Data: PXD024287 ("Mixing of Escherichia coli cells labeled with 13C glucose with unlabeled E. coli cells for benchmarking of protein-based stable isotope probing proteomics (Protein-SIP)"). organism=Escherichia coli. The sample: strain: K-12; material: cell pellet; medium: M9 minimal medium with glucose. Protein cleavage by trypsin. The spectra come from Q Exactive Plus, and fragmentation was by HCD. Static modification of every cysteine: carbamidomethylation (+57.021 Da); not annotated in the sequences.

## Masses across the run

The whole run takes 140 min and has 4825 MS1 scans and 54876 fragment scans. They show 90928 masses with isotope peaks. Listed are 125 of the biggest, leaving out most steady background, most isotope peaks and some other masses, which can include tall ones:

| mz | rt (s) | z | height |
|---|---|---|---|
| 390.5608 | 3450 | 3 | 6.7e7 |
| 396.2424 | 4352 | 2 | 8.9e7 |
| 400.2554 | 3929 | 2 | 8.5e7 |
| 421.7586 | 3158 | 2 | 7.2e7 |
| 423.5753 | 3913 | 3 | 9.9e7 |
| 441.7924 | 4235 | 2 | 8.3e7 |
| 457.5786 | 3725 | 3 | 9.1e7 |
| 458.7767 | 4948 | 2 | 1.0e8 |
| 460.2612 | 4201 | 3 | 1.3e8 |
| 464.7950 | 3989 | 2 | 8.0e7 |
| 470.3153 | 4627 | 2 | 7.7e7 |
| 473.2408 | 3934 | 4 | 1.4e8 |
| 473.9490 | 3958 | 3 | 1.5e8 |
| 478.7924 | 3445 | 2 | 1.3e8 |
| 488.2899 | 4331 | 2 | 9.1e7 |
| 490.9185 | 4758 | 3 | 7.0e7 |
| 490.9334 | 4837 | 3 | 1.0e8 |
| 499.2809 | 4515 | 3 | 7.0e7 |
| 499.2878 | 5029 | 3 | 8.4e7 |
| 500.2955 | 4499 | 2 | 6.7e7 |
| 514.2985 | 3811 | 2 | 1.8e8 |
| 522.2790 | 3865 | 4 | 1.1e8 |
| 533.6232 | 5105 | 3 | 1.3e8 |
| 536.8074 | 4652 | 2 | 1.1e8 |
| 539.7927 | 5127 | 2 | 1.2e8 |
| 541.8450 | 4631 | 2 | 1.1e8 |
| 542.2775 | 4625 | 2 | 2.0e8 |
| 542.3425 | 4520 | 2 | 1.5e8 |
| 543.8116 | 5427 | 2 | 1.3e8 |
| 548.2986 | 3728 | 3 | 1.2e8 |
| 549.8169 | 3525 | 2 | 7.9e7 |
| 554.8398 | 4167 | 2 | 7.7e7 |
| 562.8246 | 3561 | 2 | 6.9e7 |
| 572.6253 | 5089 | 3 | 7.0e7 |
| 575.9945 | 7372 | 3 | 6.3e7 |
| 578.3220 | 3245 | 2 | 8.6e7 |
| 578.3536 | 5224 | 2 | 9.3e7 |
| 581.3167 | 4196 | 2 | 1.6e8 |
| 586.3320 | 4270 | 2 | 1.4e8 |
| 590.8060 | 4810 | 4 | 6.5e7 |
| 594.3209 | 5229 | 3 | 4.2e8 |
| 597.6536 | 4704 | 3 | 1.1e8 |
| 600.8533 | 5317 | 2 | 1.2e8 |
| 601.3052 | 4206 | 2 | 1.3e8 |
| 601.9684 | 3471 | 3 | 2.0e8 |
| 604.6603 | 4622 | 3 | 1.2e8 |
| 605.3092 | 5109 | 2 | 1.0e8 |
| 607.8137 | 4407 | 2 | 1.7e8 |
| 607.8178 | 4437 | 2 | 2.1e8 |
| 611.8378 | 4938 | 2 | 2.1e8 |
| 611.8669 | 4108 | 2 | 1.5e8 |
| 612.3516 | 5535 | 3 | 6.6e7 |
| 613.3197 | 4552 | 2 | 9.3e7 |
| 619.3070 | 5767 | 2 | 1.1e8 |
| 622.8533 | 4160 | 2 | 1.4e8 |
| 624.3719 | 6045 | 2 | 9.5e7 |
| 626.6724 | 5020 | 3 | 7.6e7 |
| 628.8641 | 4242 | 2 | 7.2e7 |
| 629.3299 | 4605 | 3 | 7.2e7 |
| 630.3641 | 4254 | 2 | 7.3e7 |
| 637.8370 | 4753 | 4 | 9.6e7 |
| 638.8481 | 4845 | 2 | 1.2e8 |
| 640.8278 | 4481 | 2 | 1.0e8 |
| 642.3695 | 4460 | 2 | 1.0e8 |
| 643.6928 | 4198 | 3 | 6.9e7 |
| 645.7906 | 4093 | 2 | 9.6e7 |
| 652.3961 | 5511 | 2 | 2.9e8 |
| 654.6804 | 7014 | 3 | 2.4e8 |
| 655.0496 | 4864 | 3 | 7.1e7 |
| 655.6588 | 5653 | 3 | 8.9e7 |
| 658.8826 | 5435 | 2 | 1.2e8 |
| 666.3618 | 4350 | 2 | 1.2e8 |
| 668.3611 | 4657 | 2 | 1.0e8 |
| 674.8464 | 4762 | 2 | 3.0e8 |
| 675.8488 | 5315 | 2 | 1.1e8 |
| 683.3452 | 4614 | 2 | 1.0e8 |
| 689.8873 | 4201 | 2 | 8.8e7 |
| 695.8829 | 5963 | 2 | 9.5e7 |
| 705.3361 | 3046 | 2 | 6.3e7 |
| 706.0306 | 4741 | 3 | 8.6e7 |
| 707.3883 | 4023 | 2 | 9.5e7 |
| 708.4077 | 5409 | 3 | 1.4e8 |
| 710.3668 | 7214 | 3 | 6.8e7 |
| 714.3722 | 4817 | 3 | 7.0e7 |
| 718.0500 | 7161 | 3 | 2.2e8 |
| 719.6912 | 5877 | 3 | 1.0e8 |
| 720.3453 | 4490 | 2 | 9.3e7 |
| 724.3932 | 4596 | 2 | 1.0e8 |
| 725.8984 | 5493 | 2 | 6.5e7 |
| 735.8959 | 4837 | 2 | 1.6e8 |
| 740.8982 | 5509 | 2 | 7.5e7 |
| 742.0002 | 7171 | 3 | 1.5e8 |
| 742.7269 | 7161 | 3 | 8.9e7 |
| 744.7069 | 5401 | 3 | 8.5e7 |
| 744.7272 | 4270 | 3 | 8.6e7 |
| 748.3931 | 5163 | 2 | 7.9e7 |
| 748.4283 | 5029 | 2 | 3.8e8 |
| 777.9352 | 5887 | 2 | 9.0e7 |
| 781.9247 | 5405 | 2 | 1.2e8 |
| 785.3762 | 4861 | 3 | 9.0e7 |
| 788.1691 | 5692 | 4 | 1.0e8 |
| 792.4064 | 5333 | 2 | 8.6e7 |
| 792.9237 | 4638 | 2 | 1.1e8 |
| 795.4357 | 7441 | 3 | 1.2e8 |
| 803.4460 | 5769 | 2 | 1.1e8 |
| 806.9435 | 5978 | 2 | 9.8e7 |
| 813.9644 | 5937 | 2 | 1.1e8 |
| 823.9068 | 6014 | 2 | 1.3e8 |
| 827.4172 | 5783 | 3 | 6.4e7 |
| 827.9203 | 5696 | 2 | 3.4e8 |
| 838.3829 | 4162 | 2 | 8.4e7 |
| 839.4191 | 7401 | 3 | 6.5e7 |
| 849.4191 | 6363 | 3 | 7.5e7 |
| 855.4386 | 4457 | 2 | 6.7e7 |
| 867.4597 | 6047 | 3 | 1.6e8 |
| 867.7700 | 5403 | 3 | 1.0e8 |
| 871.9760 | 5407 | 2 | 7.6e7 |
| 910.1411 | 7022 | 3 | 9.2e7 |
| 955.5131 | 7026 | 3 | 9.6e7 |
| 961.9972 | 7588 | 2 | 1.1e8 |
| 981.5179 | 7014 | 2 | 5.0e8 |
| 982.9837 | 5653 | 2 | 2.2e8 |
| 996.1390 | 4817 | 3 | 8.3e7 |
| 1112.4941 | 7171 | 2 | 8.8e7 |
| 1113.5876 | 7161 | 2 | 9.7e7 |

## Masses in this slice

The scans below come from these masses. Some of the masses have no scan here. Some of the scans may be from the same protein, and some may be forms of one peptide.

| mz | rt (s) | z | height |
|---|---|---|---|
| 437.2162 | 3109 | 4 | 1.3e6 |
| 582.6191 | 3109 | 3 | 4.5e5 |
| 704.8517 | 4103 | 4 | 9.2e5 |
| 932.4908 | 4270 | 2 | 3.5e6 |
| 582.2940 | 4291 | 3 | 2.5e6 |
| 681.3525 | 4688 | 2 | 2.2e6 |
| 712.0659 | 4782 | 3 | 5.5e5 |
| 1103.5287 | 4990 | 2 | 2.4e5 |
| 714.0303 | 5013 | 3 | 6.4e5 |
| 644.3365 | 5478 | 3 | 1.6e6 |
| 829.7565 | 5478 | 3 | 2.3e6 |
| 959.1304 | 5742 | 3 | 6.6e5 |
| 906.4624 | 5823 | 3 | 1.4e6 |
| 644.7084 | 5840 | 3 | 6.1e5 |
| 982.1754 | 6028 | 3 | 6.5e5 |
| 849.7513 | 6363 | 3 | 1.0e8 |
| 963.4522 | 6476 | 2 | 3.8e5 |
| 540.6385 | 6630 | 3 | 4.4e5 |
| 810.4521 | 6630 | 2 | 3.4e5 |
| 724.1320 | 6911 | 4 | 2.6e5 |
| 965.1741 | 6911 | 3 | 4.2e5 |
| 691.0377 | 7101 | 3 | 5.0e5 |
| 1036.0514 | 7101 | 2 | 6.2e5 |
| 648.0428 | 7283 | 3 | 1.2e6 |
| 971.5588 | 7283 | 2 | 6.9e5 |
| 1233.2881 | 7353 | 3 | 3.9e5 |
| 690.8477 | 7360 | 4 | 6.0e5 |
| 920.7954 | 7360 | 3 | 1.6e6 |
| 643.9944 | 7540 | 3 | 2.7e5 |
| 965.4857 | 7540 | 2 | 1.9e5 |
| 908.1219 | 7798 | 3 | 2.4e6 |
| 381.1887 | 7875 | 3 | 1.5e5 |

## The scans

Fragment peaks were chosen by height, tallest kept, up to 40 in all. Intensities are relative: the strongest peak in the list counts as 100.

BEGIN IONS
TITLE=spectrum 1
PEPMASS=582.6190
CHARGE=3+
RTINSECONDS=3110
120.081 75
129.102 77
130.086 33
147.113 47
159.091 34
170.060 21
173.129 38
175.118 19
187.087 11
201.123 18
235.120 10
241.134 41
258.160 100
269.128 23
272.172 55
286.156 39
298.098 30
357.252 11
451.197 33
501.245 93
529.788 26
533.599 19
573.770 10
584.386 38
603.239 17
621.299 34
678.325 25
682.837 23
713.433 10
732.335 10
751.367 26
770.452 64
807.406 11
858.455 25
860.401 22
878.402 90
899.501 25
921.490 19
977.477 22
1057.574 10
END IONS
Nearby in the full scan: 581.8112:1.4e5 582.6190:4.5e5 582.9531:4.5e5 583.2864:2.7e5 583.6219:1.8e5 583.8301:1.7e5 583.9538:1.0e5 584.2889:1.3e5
Annotation: {"y1": 147.113, "y3": 357.252, "y5": 584.386, "y6": 713.433, "y7": 770.452, "y8": 899.501, "y10": 1057.574, "y12^2": 682.837, "y13^2": 751.367, "y13^3": 501.245, "y14^3": 533.599, "y1-H2O": 129.102, "y1-NH3": 130.086, "imm F": 120.081}
Hits:
1. FPHCFSAEGEARPLK | 0.99
Source protein: RNA chaperone ProQ (proQ, Q8XCM4)

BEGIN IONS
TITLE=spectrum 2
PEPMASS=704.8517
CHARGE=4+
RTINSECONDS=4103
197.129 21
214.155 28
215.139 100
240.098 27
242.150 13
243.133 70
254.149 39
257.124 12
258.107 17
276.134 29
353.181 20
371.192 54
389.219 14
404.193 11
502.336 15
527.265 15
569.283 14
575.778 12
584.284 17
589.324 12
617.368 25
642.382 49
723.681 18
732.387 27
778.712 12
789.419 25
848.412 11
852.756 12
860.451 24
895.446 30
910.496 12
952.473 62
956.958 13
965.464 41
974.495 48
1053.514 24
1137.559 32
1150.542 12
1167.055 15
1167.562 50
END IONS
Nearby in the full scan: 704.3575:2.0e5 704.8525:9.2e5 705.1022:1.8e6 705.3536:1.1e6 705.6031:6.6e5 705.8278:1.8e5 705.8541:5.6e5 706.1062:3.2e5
Annotation: {"y4": 502.336, "y5": 617.368, "y6": 732.387, "y7": 895.446, "y8": 952.473, "y9": 1053.514, "y9^2": 527.265, "y10": 1167.562, "y10^2": 584.284, "y16^2": 848.412, "y18^2": 965.464, "y21^2": 1167.055, "b2": 243.133, "b3": 371.192, "y10-NH3": 1150.542, "y10-NH3^2": 575.778, "y18-NH3^2": 956.958, "b3-H2O": 353.181, "a2": 215.139, "int. QL-CO": 214.155, "int. EQ-H2O": 240.098, "int. QL": 242.150, "int. QQ": 257.124, "int. EQ": 258.107, "int. FQ": 276.134, "int. QLF": 389.219, "int. FQQ": 404.193}
Hits:
1. IEQLFQQPHDGVTGVNTGYDDLNKK | 0.99
Source protein: Replicative DNA helicase DnaB (dnaB, Q8X5V3)
Probably co-isolated: ASIYNAM(ox)PLEGVK (2+, m/z 704.86): y6 642.382, y7 789.419, y8 860.451, y9 974.495, y10 1137.559

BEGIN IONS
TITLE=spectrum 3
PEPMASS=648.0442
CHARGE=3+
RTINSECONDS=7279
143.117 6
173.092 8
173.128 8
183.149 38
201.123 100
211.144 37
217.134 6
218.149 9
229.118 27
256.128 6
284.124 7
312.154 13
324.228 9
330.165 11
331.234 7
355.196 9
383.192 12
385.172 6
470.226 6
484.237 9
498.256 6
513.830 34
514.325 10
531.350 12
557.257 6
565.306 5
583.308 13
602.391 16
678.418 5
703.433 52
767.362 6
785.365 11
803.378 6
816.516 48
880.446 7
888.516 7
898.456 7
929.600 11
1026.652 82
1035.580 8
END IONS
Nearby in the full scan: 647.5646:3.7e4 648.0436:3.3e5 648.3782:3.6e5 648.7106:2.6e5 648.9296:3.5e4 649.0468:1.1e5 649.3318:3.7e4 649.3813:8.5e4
Annotation: {"y2": 218.149, "y3": 331.234, "y5": 531.350, "y6": 602.391, "y7": 703.433, "y8": 816.516, "y9": 929.600, "y10": 1026.652, "y10^2": 513.830, "b2": 229.118, "b3": 330.165, "b8": 803.378, "y5-NH3": 514.325, "b3-H2O": 312.154, "b4-H2O": 383.192, "b5-H2O": 484.237, "b6-H2O": 583.308, "b8-H2O": 785.365, "b9-H2O": 898.456, "a2": 201.123, "int. TA": 173.092, "int. IP-CO": 183.149, "int. IP": 211.144, "int. IPL": 324.228}
Hits:
1. DITATVDSIPLITASILAK | 0.99
Source protein: Thymidine phosphorylase (deoA, Q8XB35)

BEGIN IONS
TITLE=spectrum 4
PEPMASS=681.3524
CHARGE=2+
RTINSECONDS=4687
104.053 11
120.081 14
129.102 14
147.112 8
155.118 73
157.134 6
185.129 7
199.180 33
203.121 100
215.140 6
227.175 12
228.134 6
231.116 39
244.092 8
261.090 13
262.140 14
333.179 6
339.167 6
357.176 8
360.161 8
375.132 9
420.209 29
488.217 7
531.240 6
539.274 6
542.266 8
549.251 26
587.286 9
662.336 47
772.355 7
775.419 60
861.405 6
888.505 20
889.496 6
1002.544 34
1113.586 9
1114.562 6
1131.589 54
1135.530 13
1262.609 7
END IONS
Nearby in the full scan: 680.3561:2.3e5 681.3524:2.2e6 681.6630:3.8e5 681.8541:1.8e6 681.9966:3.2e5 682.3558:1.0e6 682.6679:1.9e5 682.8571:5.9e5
Annotation: {"y1": 147.112, "y2": 262.140, "y3": 333.179, "y4": 420.209, "y5": 549.251, "y6": 662.336, "y7": 775.419, "y8": 888.505, "y9": 1002.544, "y10": 1131.589, "b2": 231.116, "b3": 360.161, "b5": 587.286, "y1-H2O": 129.102, "y5-H2O": 531.240, "y10-H2O": 1113.586, "y10-NH3": 1114.562, "a2": 203.121, "int. LL-CO": 199.180, "int. LL": 227.175, "int. NL": 228.134, "int. EN": 244.092, "int. ME": 261.090, "int. ENL-H2O": 339.167, "int. ENL": 357.176, "int. MEN": 375.132, "int. MENL": 488.217, "imm M": 104.053}
Hits:
1. VMENLLLESADK | 0.99
Source protein: Zinc chaperone YjiA (yjiA, P24203)

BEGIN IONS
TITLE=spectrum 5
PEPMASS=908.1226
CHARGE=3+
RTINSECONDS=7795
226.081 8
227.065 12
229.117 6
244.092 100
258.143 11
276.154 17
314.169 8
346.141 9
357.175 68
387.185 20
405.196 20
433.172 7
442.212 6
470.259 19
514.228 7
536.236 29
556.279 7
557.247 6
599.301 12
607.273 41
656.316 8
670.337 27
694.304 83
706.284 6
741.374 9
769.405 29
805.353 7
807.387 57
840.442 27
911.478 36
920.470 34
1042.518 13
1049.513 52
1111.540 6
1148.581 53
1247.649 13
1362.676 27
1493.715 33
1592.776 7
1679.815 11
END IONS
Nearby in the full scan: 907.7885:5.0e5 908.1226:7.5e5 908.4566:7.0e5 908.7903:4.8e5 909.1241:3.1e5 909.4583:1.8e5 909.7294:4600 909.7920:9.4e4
Annotation: none
Hits: no confident match

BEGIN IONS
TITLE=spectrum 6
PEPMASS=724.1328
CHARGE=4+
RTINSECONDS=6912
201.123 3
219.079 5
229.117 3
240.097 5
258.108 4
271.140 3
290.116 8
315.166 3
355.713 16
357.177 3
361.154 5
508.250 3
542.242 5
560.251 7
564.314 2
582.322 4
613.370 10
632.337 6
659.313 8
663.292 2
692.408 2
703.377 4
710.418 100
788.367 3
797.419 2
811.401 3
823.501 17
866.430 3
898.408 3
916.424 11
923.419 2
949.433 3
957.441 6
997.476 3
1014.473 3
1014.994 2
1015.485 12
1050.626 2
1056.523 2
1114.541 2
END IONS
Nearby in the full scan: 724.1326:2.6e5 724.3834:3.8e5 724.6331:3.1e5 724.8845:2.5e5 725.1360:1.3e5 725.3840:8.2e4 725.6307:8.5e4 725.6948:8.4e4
Annotation: {"y5": 613.370, "y6": 710.418, "y6^2": 355.713, "y7": 823.501, "y9": 1050.626, "b2": 219.079, "b3": 290.116, "b4": 361.154, "b6": 560.251, "b7": 659.313, "b8": 788.367, "b9": 916.424, "b10": 1015.485, "b11": 1114.541, "b6-H2O": 542.242, "b9-H2O": 898.408, "b10-H2O": 997.476, "int. SL": 201.123, "int. VE": 229.117, "int. EQ-H2O": 240.097, "int. EQ": 258.108, "int. AAQ": 271.140, "int. LSN": 315.166, "int. VEQ": 357.177, "int. PPLQQ": 564.314}
Hits:
1. SMAAQAVEQVVEQGQSLSNILPPLQQK | 0.99
Source protein: Ribosomal RNA small subunit methyltransferase B (rsmB, P36929)

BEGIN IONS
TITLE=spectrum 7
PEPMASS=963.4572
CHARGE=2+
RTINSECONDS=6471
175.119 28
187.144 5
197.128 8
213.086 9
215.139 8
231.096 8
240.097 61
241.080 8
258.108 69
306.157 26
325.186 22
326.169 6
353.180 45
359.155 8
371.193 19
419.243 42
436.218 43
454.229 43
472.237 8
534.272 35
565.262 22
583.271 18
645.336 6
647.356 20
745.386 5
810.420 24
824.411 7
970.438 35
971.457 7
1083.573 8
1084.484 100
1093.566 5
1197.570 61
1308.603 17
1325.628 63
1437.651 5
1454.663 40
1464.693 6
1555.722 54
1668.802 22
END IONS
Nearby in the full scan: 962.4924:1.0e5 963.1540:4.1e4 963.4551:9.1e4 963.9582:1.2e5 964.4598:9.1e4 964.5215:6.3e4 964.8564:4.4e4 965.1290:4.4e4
Annotation: {"y1": 175.119, "y2": 306.157, "y3": 419.243, "y4": 534.272, "y5": 647.356, "y6": 810.420, "y7": 970.438, "y8": 1084.484, "y9": 1197.570, "y10": 1325.628, "y11": 1454.663, "y12": 1555.722, "y13": 1668.802, "b2": 258.108, "b3": 371.193, "b4": 472.237, "y10-NH3": 1308.603, "y11-NH3": 1437.651, "b2-H2O": 240.097, "b2-NH3": 241.080, "b3-H2O": 353.180, "b4-H2O": 454.229, "b5-H2O": 583.271, "b7-H2O": 824.411, "int. LT-CO": 187.144, "int. LT-H2O": 197.128, "int. TE-H2O": 213.086, "int. LT": 215.139, "int. TE": 231.096, "int. TEQ": 359.155}
Hits:
1. EQLTEQLNCYLDLMR | 0.99
Source protein: Glycerol-3-phosphate acyltransferase (plsB, P0A7A7)

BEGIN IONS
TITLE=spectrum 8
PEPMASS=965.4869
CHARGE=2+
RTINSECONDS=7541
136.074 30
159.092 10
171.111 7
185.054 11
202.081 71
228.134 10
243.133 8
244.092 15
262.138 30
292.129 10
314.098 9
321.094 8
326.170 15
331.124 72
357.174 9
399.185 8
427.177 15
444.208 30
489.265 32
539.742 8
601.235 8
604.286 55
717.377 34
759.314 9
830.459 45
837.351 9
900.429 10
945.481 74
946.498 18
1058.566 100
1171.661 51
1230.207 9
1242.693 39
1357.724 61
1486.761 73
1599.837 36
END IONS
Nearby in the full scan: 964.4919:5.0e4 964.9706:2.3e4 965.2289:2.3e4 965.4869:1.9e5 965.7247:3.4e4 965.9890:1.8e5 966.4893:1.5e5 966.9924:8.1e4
Annotation: {"y2": 262.138, "y4": 489.265, "y5": 604.286, "y6": 717.377, "y7": 830.459, "y8": 945.481, "y9": 1058.566, "y10": 1171.661, "y11": 1242.693, "y12": 1357.724, "y13": 1486.761, "y14": 1599.837, "b2": 202.081, "b3": 331.124, "b4": 444.208, "b7": 759.314, "b2-NH3": 185.054, "b3-NH3": 314.098, "b4-NH3": 427.177, "int. NL": 228.134, "int. EL": 243.133, "int. NE": 244.092, "int. NEL": 357.174}
Hits:
1. SNELEDALLDLLDNLDK | 0.99
Source protein: Zinc chaperone YjiA (yjiA, P24203)

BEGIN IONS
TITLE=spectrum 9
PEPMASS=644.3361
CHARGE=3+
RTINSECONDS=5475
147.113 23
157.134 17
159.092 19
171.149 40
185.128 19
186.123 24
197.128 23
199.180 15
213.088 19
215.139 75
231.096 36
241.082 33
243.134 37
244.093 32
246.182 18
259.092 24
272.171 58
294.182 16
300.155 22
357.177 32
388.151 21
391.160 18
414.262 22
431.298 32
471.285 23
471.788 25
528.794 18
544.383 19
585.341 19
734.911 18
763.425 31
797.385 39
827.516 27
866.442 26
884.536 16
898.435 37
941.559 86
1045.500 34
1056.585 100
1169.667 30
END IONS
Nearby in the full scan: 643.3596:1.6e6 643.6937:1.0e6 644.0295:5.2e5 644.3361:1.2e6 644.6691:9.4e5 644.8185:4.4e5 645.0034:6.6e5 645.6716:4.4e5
Annotation: none
Hits: no peptide assigned

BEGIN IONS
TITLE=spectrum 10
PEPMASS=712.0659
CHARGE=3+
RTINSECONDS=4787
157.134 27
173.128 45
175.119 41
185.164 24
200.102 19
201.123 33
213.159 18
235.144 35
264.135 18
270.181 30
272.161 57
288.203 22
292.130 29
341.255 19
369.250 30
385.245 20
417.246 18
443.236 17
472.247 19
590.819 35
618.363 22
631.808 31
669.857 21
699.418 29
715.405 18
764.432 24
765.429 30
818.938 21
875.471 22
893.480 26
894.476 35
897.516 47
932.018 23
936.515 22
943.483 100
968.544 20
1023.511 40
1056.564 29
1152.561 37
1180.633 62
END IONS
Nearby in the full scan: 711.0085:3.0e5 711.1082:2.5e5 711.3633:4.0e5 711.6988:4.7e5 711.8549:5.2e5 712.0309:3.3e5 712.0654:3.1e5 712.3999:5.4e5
Annotation: {"y1": 175.119, "y6": 699.418, "y8": 897.516, "y9": 968.544, "y11": 1180.633, "y11^2": 590.819, "y13^2": 669.857, "y16^2": 818.938, "y17^2": 875.471, "y18^2": 932.018, "b3": 272.161, "b4": 385.245}
Hits:
1. TGILLANLGTPDAPTPEAVKR | 0.90
Source protein: Ferrochelatase (hemH, Q8XD39)

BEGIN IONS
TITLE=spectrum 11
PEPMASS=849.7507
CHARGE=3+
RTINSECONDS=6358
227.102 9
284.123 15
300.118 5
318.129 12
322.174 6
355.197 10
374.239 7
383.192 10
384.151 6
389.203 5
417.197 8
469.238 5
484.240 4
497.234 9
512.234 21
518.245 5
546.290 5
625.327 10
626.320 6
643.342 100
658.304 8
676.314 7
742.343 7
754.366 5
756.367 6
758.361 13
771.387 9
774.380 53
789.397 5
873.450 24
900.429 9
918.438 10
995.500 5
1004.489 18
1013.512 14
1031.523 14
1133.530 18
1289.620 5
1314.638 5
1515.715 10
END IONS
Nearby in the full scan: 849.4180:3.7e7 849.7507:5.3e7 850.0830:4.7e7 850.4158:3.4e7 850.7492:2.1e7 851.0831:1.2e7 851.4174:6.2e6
Annotation: none
Hits: not identified

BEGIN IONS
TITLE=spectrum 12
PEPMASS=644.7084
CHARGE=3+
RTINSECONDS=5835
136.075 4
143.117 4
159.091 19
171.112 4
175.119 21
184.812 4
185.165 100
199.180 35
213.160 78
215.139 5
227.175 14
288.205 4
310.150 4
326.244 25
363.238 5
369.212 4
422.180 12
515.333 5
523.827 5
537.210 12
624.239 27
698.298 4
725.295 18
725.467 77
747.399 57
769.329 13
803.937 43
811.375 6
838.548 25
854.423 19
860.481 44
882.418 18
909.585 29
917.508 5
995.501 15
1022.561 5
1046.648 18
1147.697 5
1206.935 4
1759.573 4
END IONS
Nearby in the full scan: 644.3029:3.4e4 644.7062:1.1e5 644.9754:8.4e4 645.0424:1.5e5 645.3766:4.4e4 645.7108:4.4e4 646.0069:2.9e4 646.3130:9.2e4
Annotation: {"y1": 175.119, "y2": 288.205, "y4": 515.333, "y6": 725.467, "y6^2": 363.238, "y7": 838.548, "y8": 909.585, "y9": 1046.648, "y9^2": 523.827, "y10": 1147.697, "y13^2": 747.399, "y14^2": 803.937, "y15^2": 860.481, "b2": 213.160, "b3": 326.244, "a2": 185.165, "int. LL-CO": 199.180, "int. LL": 227.175, "int. ATH": 310.150}
Hits:
1. VLLICDATHALPIQVLR | 0.99
Source protein: Cell shape-determining protein MreC (mreC, P16926)

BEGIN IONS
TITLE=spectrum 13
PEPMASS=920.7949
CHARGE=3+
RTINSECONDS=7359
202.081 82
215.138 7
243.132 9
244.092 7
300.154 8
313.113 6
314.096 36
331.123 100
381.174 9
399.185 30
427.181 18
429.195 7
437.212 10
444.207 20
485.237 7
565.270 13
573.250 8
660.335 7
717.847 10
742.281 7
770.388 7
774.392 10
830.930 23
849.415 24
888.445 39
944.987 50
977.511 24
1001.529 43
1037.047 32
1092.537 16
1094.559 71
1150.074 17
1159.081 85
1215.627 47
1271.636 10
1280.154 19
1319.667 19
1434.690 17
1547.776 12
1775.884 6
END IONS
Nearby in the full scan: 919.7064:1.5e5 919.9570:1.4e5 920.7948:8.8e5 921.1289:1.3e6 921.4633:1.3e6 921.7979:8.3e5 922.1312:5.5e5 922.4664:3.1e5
Relative to scan 8, the neutral mass is about 830.40 Da heavier. Recurring here: scan 8's b2, b3 and b4. Shifted by that mass: that scan's y2 to 1092.537 (y9 here), y4 to 1319.667 (y11 here), y5 to 1434.690 (y12 here), y6 to 1547.776 (y13 here), y8 to 1775.884 (y15 here).
Annotation: {"y3": 437.212, "y4": 565.270, "y7": 849.415, "y8": 977.511, "y9": 1092.537, "y11": 1319.667, "y11^2": 660.335, "y12": 1434.690, "y12^2": 717.847, "y13": 1547.776, "y13^2": 774.392, "y14^2": 830.930, "y15": 1775.884, "y15^2": 888.445, "y16^2": 944.987, "y17^2": 1001.529, "y18^2": 1037.047, "y19^2": 1094.559, "y20^2": 1159.081, "y21^2": 1215.627, "y22^2": 1280.154, "b2": 202.081, "b3": 331.123, "b4": 444.207, "b5": 573.250, "y20-H2O^2": 1150.074, "y22-NH3^2": 1271.636, "b3-H2O": 313.113, "b3-NH3": 314.096, "b4-NH3": 427.181, "b7-NH3": 742.281, "int. EL-CO": 215.138, "int. EL": 243.132, "int. NE": 244.092, "int. DAL": 300.154, "int. LEDA": 429.195}
Hits:
1. SNELEDALLDLLDNLDKGNIQFDR | 0.99
Source protein: Zinc chaperone YjiA (yjiA, P24203)

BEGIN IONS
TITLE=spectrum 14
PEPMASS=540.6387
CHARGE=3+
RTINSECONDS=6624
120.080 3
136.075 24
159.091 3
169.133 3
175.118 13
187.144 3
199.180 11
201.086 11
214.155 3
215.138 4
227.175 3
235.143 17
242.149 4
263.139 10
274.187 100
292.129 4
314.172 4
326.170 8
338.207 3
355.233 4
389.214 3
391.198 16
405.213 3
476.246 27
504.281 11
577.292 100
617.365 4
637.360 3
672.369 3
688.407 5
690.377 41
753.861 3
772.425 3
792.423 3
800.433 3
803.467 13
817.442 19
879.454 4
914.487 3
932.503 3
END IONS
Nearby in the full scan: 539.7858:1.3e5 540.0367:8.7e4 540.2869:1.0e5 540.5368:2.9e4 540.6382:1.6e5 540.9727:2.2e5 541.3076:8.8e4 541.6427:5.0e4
Annotation: {"y1": 175.118, "y2": 274.187, "y3": 389.214, "y4": 476.246, "y5": 577.292, "y6": 690.377, "y7": 803.467, "y8": 932.503, "b2": 263.139, "b3": 391.198, "b4": 504.281, "b5": 617.365, "b6": 688.407, "b7": 817.442, "y6-H2O": 672.369, "y8-H2O": 914.487, "a2": 235.143, "int. IT-CO": 187.144, "int. LL-CO": 199.180, "int. AE": 201.086, "int. QL-CO": 214.155, "int. IT": 215.138, "int. LL": 227.175, "int. QL": 242.149, "int. YQ": 292.129, "int. LAE": 314.172, "int. QLL": 355.233, "int. YQL": 405.213, "imm Y": 136.075}
Hits:
1. VYQLLAELITSDVR | 0.99
Source protein: Glycerol-3-phosphate acyltransferase (plsB, P0A7A7)

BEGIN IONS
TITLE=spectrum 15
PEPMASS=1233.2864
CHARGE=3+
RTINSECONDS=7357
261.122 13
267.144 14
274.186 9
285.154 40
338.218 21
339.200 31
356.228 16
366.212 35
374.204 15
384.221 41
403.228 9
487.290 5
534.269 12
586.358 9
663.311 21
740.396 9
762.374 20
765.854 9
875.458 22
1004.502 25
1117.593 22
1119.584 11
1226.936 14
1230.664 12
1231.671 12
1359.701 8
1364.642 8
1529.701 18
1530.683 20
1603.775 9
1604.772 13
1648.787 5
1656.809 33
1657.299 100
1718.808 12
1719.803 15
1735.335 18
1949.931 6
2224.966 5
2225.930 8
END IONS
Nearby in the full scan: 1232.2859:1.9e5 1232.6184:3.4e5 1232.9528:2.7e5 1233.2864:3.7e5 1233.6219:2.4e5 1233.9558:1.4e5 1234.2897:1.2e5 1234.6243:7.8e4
Annotation: none
Hits: none found

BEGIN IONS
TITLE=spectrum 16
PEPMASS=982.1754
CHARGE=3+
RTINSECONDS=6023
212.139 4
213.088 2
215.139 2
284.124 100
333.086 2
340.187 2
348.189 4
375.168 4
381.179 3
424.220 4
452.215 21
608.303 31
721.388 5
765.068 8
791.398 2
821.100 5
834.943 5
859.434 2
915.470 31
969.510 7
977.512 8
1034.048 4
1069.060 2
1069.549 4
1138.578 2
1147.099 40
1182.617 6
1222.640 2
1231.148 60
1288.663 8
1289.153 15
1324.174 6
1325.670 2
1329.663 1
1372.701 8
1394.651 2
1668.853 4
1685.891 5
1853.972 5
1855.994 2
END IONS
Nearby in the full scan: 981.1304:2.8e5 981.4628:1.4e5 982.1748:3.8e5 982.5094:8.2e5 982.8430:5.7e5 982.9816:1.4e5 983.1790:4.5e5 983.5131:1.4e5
Annotation: {"y3": 348.189, "y5": 608.303, "y6": 721.388, "y14^2": 834.943, "y17^2": 977.512, "y18^2": 1034.048, "y20^2": 1147.099, "y21^2": 1182.617, "y22^2": 1231.148, "y23^2": 1288.663, "y24^2": 1324.174, "y25^2": 1372.701, "y25^3": 915.470, "b17^2": 859.434, "y20-NH3^2": 1138.578, "y22-NH3^2": 1222.640, "int. DP": 213.088, "int. PAD": 284.124, "int. PEL": 340.187, "int. PYN": 375.168, "int. PADP": 381.179, "int. PADPA": 452.215, "y23^2 M+1": 1289.153}
Hits:
1. SIPADPAPELGLDTSRPIMYVLPYNSK | 0.99
Source protein: Glycerol-3-phosphate acyltransferase (plsB, P0A7A7)

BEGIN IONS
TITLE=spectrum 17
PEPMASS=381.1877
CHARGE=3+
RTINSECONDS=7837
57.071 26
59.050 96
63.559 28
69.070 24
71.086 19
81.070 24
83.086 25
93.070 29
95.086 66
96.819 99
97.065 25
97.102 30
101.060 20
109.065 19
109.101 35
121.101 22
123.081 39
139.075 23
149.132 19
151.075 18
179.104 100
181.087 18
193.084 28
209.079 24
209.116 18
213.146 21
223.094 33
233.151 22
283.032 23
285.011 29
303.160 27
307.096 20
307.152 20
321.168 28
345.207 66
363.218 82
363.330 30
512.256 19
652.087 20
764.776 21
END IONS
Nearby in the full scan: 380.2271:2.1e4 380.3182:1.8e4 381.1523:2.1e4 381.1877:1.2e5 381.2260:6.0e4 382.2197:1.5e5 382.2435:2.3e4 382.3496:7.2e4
Annotation: {"y2": 193.084}
Hits:
1. APDGKTHELSS | 0.40
2. something else | 0.60
Source protein: Aerobic C4-dicarboxylate transport protein (dctA, Q8X5M2), if the peptide is right

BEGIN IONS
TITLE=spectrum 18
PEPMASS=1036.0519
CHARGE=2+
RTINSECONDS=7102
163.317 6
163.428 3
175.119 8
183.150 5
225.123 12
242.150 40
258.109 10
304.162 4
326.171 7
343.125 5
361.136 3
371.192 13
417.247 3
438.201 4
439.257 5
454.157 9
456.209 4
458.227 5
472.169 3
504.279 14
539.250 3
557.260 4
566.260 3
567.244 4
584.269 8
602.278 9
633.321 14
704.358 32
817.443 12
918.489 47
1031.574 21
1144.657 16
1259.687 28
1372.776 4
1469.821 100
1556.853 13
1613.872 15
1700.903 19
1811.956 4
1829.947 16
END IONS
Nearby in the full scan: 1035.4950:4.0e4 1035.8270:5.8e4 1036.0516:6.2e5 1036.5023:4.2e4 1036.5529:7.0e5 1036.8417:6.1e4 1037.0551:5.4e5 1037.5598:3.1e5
Annotation: {"y1": 175.119, "y2": 304.162, "y3": 417.247, "y4": 504.279, "y5": 633.321, "y6": 704.358, "y7": 817.443, "y8": 918.489, "y9": 1031.574, "y10": 1144.657, "y11": 1259.687, "y12": 1372.776, "y13": 1469.821, "y14": 1556.853, "y15": 1613.872, "y16": 1700.903, "y17": 1829.947, "b2": 242.150, "b3": 371.192, "b4": 458.227, "b6": 602.278, "y17-H2O": 1811.956, "b2-NH3": 225.123, "b6-H2O": 584.269, "int. QE": 258.109, "int. PID": 326.171, "int. ESGS": 361.136, "int. PIDL": 439.257}
Hits:
1. LQESGSPIDLITLAESLER | 0.99
Source protein: Replicative DNA helicase DnaB (dnaB, Q8X5V3)

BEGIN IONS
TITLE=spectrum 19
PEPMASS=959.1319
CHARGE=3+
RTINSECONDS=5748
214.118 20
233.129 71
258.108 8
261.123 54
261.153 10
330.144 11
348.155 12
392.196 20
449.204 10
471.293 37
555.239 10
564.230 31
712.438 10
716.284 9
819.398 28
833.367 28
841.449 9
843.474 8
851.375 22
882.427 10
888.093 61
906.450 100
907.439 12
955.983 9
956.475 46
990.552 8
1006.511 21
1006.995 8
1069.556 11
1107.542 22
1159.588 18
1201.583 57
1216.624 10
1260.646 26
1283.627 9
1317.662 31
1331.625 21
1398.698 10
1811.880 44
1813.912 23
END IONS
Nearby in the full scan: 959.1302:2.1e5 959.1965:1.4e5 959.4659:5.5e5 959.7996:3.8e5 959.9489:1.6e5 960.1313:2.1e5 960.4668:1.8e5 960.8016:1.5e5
Annotation: {"y2": 261.153, "y3": 392.196, "y7": 841.449, "y8": 956.475, "y9": 1069.556, "y12": 1398.698, "y17": 1811.880, "y17^2": 906.450, "y18^2": 955.983, "y19^2": 1006.511, "y21^2": 1107.542, "y23^2": 1201.583, "y25^2": 1331.625, "y25^3": 888.093, "b2": 214.118, "int. PY-CO": 233.129, "int. PY": 261.123, "int. PYS-H2O": 330.144, "int. PYS": 348.155, "int. PYST": 449.204, "int. PYSTD": 564.230}
Hits:
1. NVPYSTDSTVPSASASELIDHALQMNK | 0.90
Source protein: Glycerol-3-phosphate acyltransferase (plsB, P0A7A7)

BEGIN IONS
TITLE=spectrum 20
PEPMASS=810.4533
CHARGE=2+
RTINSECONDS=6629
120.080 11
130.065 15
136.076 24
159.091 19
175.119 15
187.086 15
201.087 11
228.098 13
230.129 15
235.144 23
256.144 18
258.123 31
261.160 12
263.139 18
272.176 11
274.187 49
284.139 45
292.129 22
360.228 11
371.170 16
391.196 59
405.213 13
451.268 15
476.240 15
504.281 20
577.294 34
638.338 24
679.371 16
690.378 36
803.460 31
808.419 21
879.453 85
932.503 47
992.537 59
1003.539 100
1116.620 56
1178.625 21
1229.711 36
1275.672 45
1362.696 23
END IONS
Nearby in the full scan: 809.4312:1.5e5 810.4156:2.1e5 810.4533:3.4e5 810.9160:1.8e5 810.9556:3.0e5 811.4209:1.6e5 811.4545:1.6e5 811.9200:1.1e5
The same neutral mass as scan 14, at another charge and at about the same time. Recurring here: scan 14's b3, b4, y1, y2, y5, y6, y7 and y8.
Annotation: {"y1": 175.119, "y2": 274.187, "y5": 577.294, "y6": 690.378, "y7": 803.460, "y8": 932.503, "y9": 1003.539, "y10": 1116.620, "y11": 1229.711, "b2": 263.139, "b3": 391.196, "b4": 504.281, "a2": 235.144, "int. AE": 201.087, "int. YQ": 292.129, "int. YQL": 405.213, "imm Y": 136.076}
Hits:
1. VYQLLAELITSDVR | 0.99
Source protein: Glycerol-3-phosphate acyltransferase (plsB, P0A7A7)

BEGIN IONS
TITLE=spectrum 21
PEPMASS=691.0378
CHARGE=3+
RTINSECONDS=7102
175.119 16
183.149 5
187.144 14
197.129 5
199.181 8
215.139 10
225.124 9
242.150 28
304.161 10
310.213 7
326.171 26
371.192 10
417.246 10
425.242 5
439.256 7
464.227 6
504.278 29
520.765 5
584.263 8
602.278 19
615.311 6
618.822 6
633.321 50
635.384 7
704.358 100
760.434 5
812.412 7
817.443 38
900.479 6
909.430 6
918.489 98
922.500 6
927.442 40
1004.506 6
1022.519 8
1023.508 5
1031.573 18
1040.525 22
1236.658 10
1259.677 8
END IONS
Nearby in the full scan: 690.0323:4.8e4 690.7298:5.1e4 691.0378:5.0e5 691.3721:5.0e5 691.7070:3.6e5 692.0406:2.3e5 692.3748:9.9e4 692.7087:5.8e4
Same neutral mass as scan 18, in a different charge state and at about the same time. The peaks in common include that scan's y3, y4, y5, y6, y7, y8, y9 and y11.
Annotation: {"y1": 175.119, "y2": 304.161, "y3": 417.246, "y4": 504.278, "y5": 633.321, "y6": 704.358, "y7": 817.443, "y8": 918.489, "y9": 1031.573, "y11": 1259.677, "b2": 242.150, "b3": 371.192, "b6": 602.278, "b8": 812.412, "b9": 927.442, "b10": 1040.525, "y5-H2O": 615.311, "y8-H2O": 900.479, "b2-NH3": 225.124, "b6-H2O": 584.263, "b9-H2O": 909.430, "b10-H2O": 1022.519, "b10-NH3": 1023.508, "b12-H2O": 1236.658, "int. IT-CO": 187.144, "int. IT-H2O": 197.129, "int. IT": 215.139, "int. PID": 326.171, "int. PIDL": 439.256}
Hits:
1. LQESGSPIDLITLAESLER | 0.99
Source protein: Replicative DNA helicase DnaB (dnaB, Q8X5V3)

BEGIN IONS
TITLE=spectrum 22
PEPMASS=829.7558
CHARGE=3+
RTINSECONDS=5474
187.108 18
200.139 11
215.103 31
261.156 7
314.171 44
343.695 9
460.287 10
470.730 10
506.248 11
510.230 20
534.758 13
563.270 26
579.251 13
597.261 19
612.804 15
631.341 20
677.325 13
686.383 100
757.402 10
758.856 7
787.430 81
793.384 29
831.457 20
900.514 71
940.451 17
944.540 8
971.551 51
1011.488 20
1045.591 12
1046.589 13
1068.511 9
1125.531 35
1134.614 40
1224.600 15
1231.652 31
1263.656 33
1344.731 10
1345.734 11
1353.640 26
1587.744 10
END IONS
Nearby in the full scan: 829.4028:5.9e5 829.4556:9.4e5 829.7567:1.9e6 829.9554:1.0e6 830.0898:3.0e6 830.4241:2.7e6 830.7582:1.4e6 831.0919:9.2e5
Annotation: none
Hits: no peptide assigned
Seems to contain ions of: DVVIGETITVGELANK (2+, m/z 829.45): b2 215.103, y2 261.156, b3 314.171, y6 631.341, y8 831.457, y9 944.540, y10 1045.591, y12 1231.652, y13 1344.731

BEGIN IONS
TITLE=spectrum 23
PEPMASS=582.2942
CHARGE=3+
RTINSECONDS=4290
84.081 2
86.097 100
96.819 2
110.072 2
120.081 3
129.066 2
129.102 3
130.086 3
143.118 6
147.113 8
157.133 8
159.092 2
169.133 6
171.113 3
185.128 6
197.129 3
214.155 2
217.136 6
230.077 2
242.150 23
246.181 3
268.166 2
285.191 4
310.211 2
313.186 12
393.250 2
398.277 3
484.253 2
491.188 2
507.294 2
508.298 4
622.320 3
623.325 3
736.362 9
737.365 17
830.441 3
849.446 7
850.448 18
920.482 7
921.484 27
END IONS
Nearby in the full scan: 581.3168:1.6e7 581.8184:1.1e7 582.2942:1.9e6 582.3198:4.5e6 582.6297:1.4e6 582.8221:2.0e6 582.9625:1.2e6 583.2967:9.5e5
Annotation: {"y8": 830.441, "y9^2": 484.253, "a2": 217.136, "imm L/I": 86.097, "imm H": 110.072, "imm F": 120.081}
Hits:
1. LMFASDIHGSLPATER | 0.60
2. something else | 0.40
Source protein: Phosphodiesterase YfcE (yfcE, P67097), if the peptide is right
Probably co-isolated: AGIALNDNFVK (2+, m/z 581.32): b2 129.066, y1 147.113, b3 242.150, y2 246.181, b4 313.186, y3 393.250, y4 507.294, y5 622.320, y6 736.362, y7 849.446, y8 920.482

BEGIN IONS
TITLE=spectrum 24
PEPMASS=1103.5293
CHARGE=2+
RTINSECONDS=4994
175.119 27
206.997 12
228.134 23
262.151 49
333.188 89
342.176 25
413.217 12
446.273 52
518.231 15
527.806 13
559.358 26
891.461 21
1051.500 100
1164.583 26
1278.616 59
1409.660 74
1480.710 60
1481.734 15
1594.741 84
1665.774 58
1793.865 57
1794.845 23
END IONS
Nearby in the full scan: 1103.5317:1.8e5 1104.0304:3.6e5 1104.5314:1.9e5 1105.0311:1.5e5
Annotation: {"y1": 175.119, "y2": 262.151, "y3": 333.188, "y4": 446.273, "y5": 559.358, "y8": 891.461, "y9": 1051.500, "y10": 1164.583, "y11": 1278.616, "y12": 1409.660, "y13": 1480.710, "y14": 1594.741, "y15": 1665.774, "y17": 1793.865, "b2": 228.134, "b3": 342.176, "b4": 413.217}
Hits:
1. INNAGAANAMNLCCTALLASR | 0.99
Source protein: Glycerol-3-phosphate acyltransferase (plsB, P0A7A7)

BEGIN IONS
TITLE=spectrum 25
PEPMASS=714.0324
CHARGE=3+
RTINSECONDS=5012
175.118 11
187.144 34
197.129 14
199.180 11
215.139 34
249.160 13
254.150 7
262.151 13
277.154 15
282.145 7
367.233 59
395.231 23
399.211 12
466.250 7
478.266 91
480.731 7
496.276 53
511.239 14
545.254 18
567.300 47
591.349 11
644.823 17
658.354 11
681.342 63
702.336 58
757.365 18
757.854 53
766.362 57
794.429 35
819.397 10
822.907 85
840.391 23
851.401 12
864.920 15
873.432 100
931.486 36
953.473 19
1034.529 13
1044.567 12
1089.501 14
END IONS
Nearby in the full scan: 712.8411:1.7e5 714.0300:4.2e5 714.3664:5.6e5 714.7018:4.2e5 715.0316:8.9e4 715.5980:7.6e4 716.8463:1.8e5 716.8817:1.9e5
Annotation: {"y1": 175.118, "y2": 262.151, "y3": 399.211, "y5": 567.300, "y6": 681.342, "y7": 794.429, "y8": 931.486, "y8^2": 466.250, "y9": 1044.567, "y11^2": 644.823, "y12^2": 702.336, "y13^2": 766.362, "y14^2": 822.907, "y15^2": 873.432, "b3": 282.145, "b4": 395.231, "b5": 496.276, "y13-H2O^2": 757.365, "y13-NH3^2": 757.854, "y15-NH3^2": 864.920, "b5-H2O": 478.266, "b6-H2O": 591.349, "a3": 254.150, "a4": 367.233, "int. IT-CO": 187.144, "int. IT-H2O": 197.129, "int. IT": 215.139}
Hits:
1. (pyro)-QGLITLQDDELHINPAHSR | 0.99
Source protein: Glycerol-3-phosphate acyltransferase (plsB, P0A7A7)

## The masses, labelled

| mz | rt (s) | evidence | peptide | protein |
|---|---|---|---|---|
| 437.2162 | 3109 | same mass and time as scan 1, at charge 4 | FPHCFSAEGEARPLK | proQ |
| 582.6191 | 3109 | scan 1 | FPHCFSAEGEARPLK | proQ |
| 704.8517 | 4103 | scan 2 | IEQLFQQPHDGVTGVNTGYDDLNKK | dnaB |
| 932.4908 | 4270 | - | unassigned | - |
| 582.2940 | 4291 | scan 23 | LMFASDIHGSLPATER (uncertain) | yfcE, if the peptide is right |
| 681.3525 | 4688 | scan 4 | VMENLLLESADK | yjiA |
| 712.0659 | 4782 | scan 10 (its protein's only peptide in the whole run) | TGILLANLGTPDAPTPEAVKR | hemH (rests on one peptide) |
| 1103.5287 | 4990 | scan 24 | INNAGAANAMNLCCTALLASR | plsB |
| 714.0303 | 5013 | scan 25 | (pyro)-QGLITLQDDELHINPAHSR | plsB |
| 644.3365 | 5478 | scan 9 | unassigned | - |
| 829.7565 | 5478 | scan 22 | unassigned | - |
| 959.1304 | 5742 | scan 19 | NVPYSTDSTVPSASASELIDHALQMNK | plsB |
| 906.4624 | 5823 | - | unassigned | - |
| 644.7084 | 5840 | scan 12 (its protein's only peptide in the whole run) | VLLICDATHALPIQVLR | mreC (rests on one peptide) |
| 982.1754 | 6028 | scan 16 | SIPADPAPELGLDTSRPIMYVLPYNSK | plsB |
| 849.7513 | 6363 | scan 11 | unassigned | - |
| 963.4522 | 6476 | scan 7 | EQLTEQLNCYLDLMR | plsB |
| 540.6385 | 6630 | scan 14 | VYQLLAELITSDVR | plsB |
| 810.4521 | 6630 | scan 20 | VYQLLAELITSDVR | plsB |
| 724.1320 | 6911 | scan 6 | SMAAQAVEQVVEQGQSLSNILPPLQQK | rsmB |
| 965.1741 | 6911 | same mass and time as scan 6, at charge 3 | SMAAQAVEQVVEQGQSLSNILPPLQQK | rsmB |
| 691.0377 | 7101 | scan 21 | LQESGSPIDLITLAESLER | dnaB |
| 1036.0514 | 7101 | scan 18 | LQESGSPIDLITLAESLER | dnaB |
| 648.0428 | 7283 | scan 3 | DITATVDSIPLITASILAK | deoA |
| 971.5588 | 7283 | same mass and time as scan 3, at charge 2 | DITATVDSIPLITASILAK | deoA |
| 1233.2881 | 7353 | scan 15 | unassigned | - |
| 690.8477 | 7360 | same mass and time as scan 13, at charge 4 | SNELEDALLDLLDNLDKGNIQFDR | yjiA |
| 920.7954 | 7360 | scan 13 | SNELEDALLDLLDNLDKGNIQFDR | yjiA |
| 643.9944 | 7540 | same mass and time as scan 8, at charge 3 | SNELEDALLDLLDNLDK | yjiA |
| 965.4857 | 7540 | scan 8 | SNELEDALLDLLDNLDK | yjiA |
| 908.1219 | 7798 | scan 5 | unassigned | - |
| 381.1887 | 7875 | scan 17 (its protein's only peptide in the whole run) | APDGKTHELSS (only a guess) | dctA, if the peptide is right (rests on one peptide) |

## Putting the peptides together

- Scans 2, 18 and 21: 2 peptides of Replicative DNA helicase DnaB (dnaB, Q8X5V3). These scans cover residues 75-93 and 193-217 of its 471 residues.
- Scans 4, 8 and 13: 3 peptides of Zinc chaperone YjiA (yjiA, P24203). These scans cover residues 70-93 and 243-254 of its 318 residues.
- Scans 7, 14, 16, 19, 20, 24 and 25: 6 peptides of Glycerol-3-phosphate acyltransferase (plsB, P0A7A7). These scans cover residues 24-50, 516-536, 543-584, 676-694 and 783-796 of its 807 residues.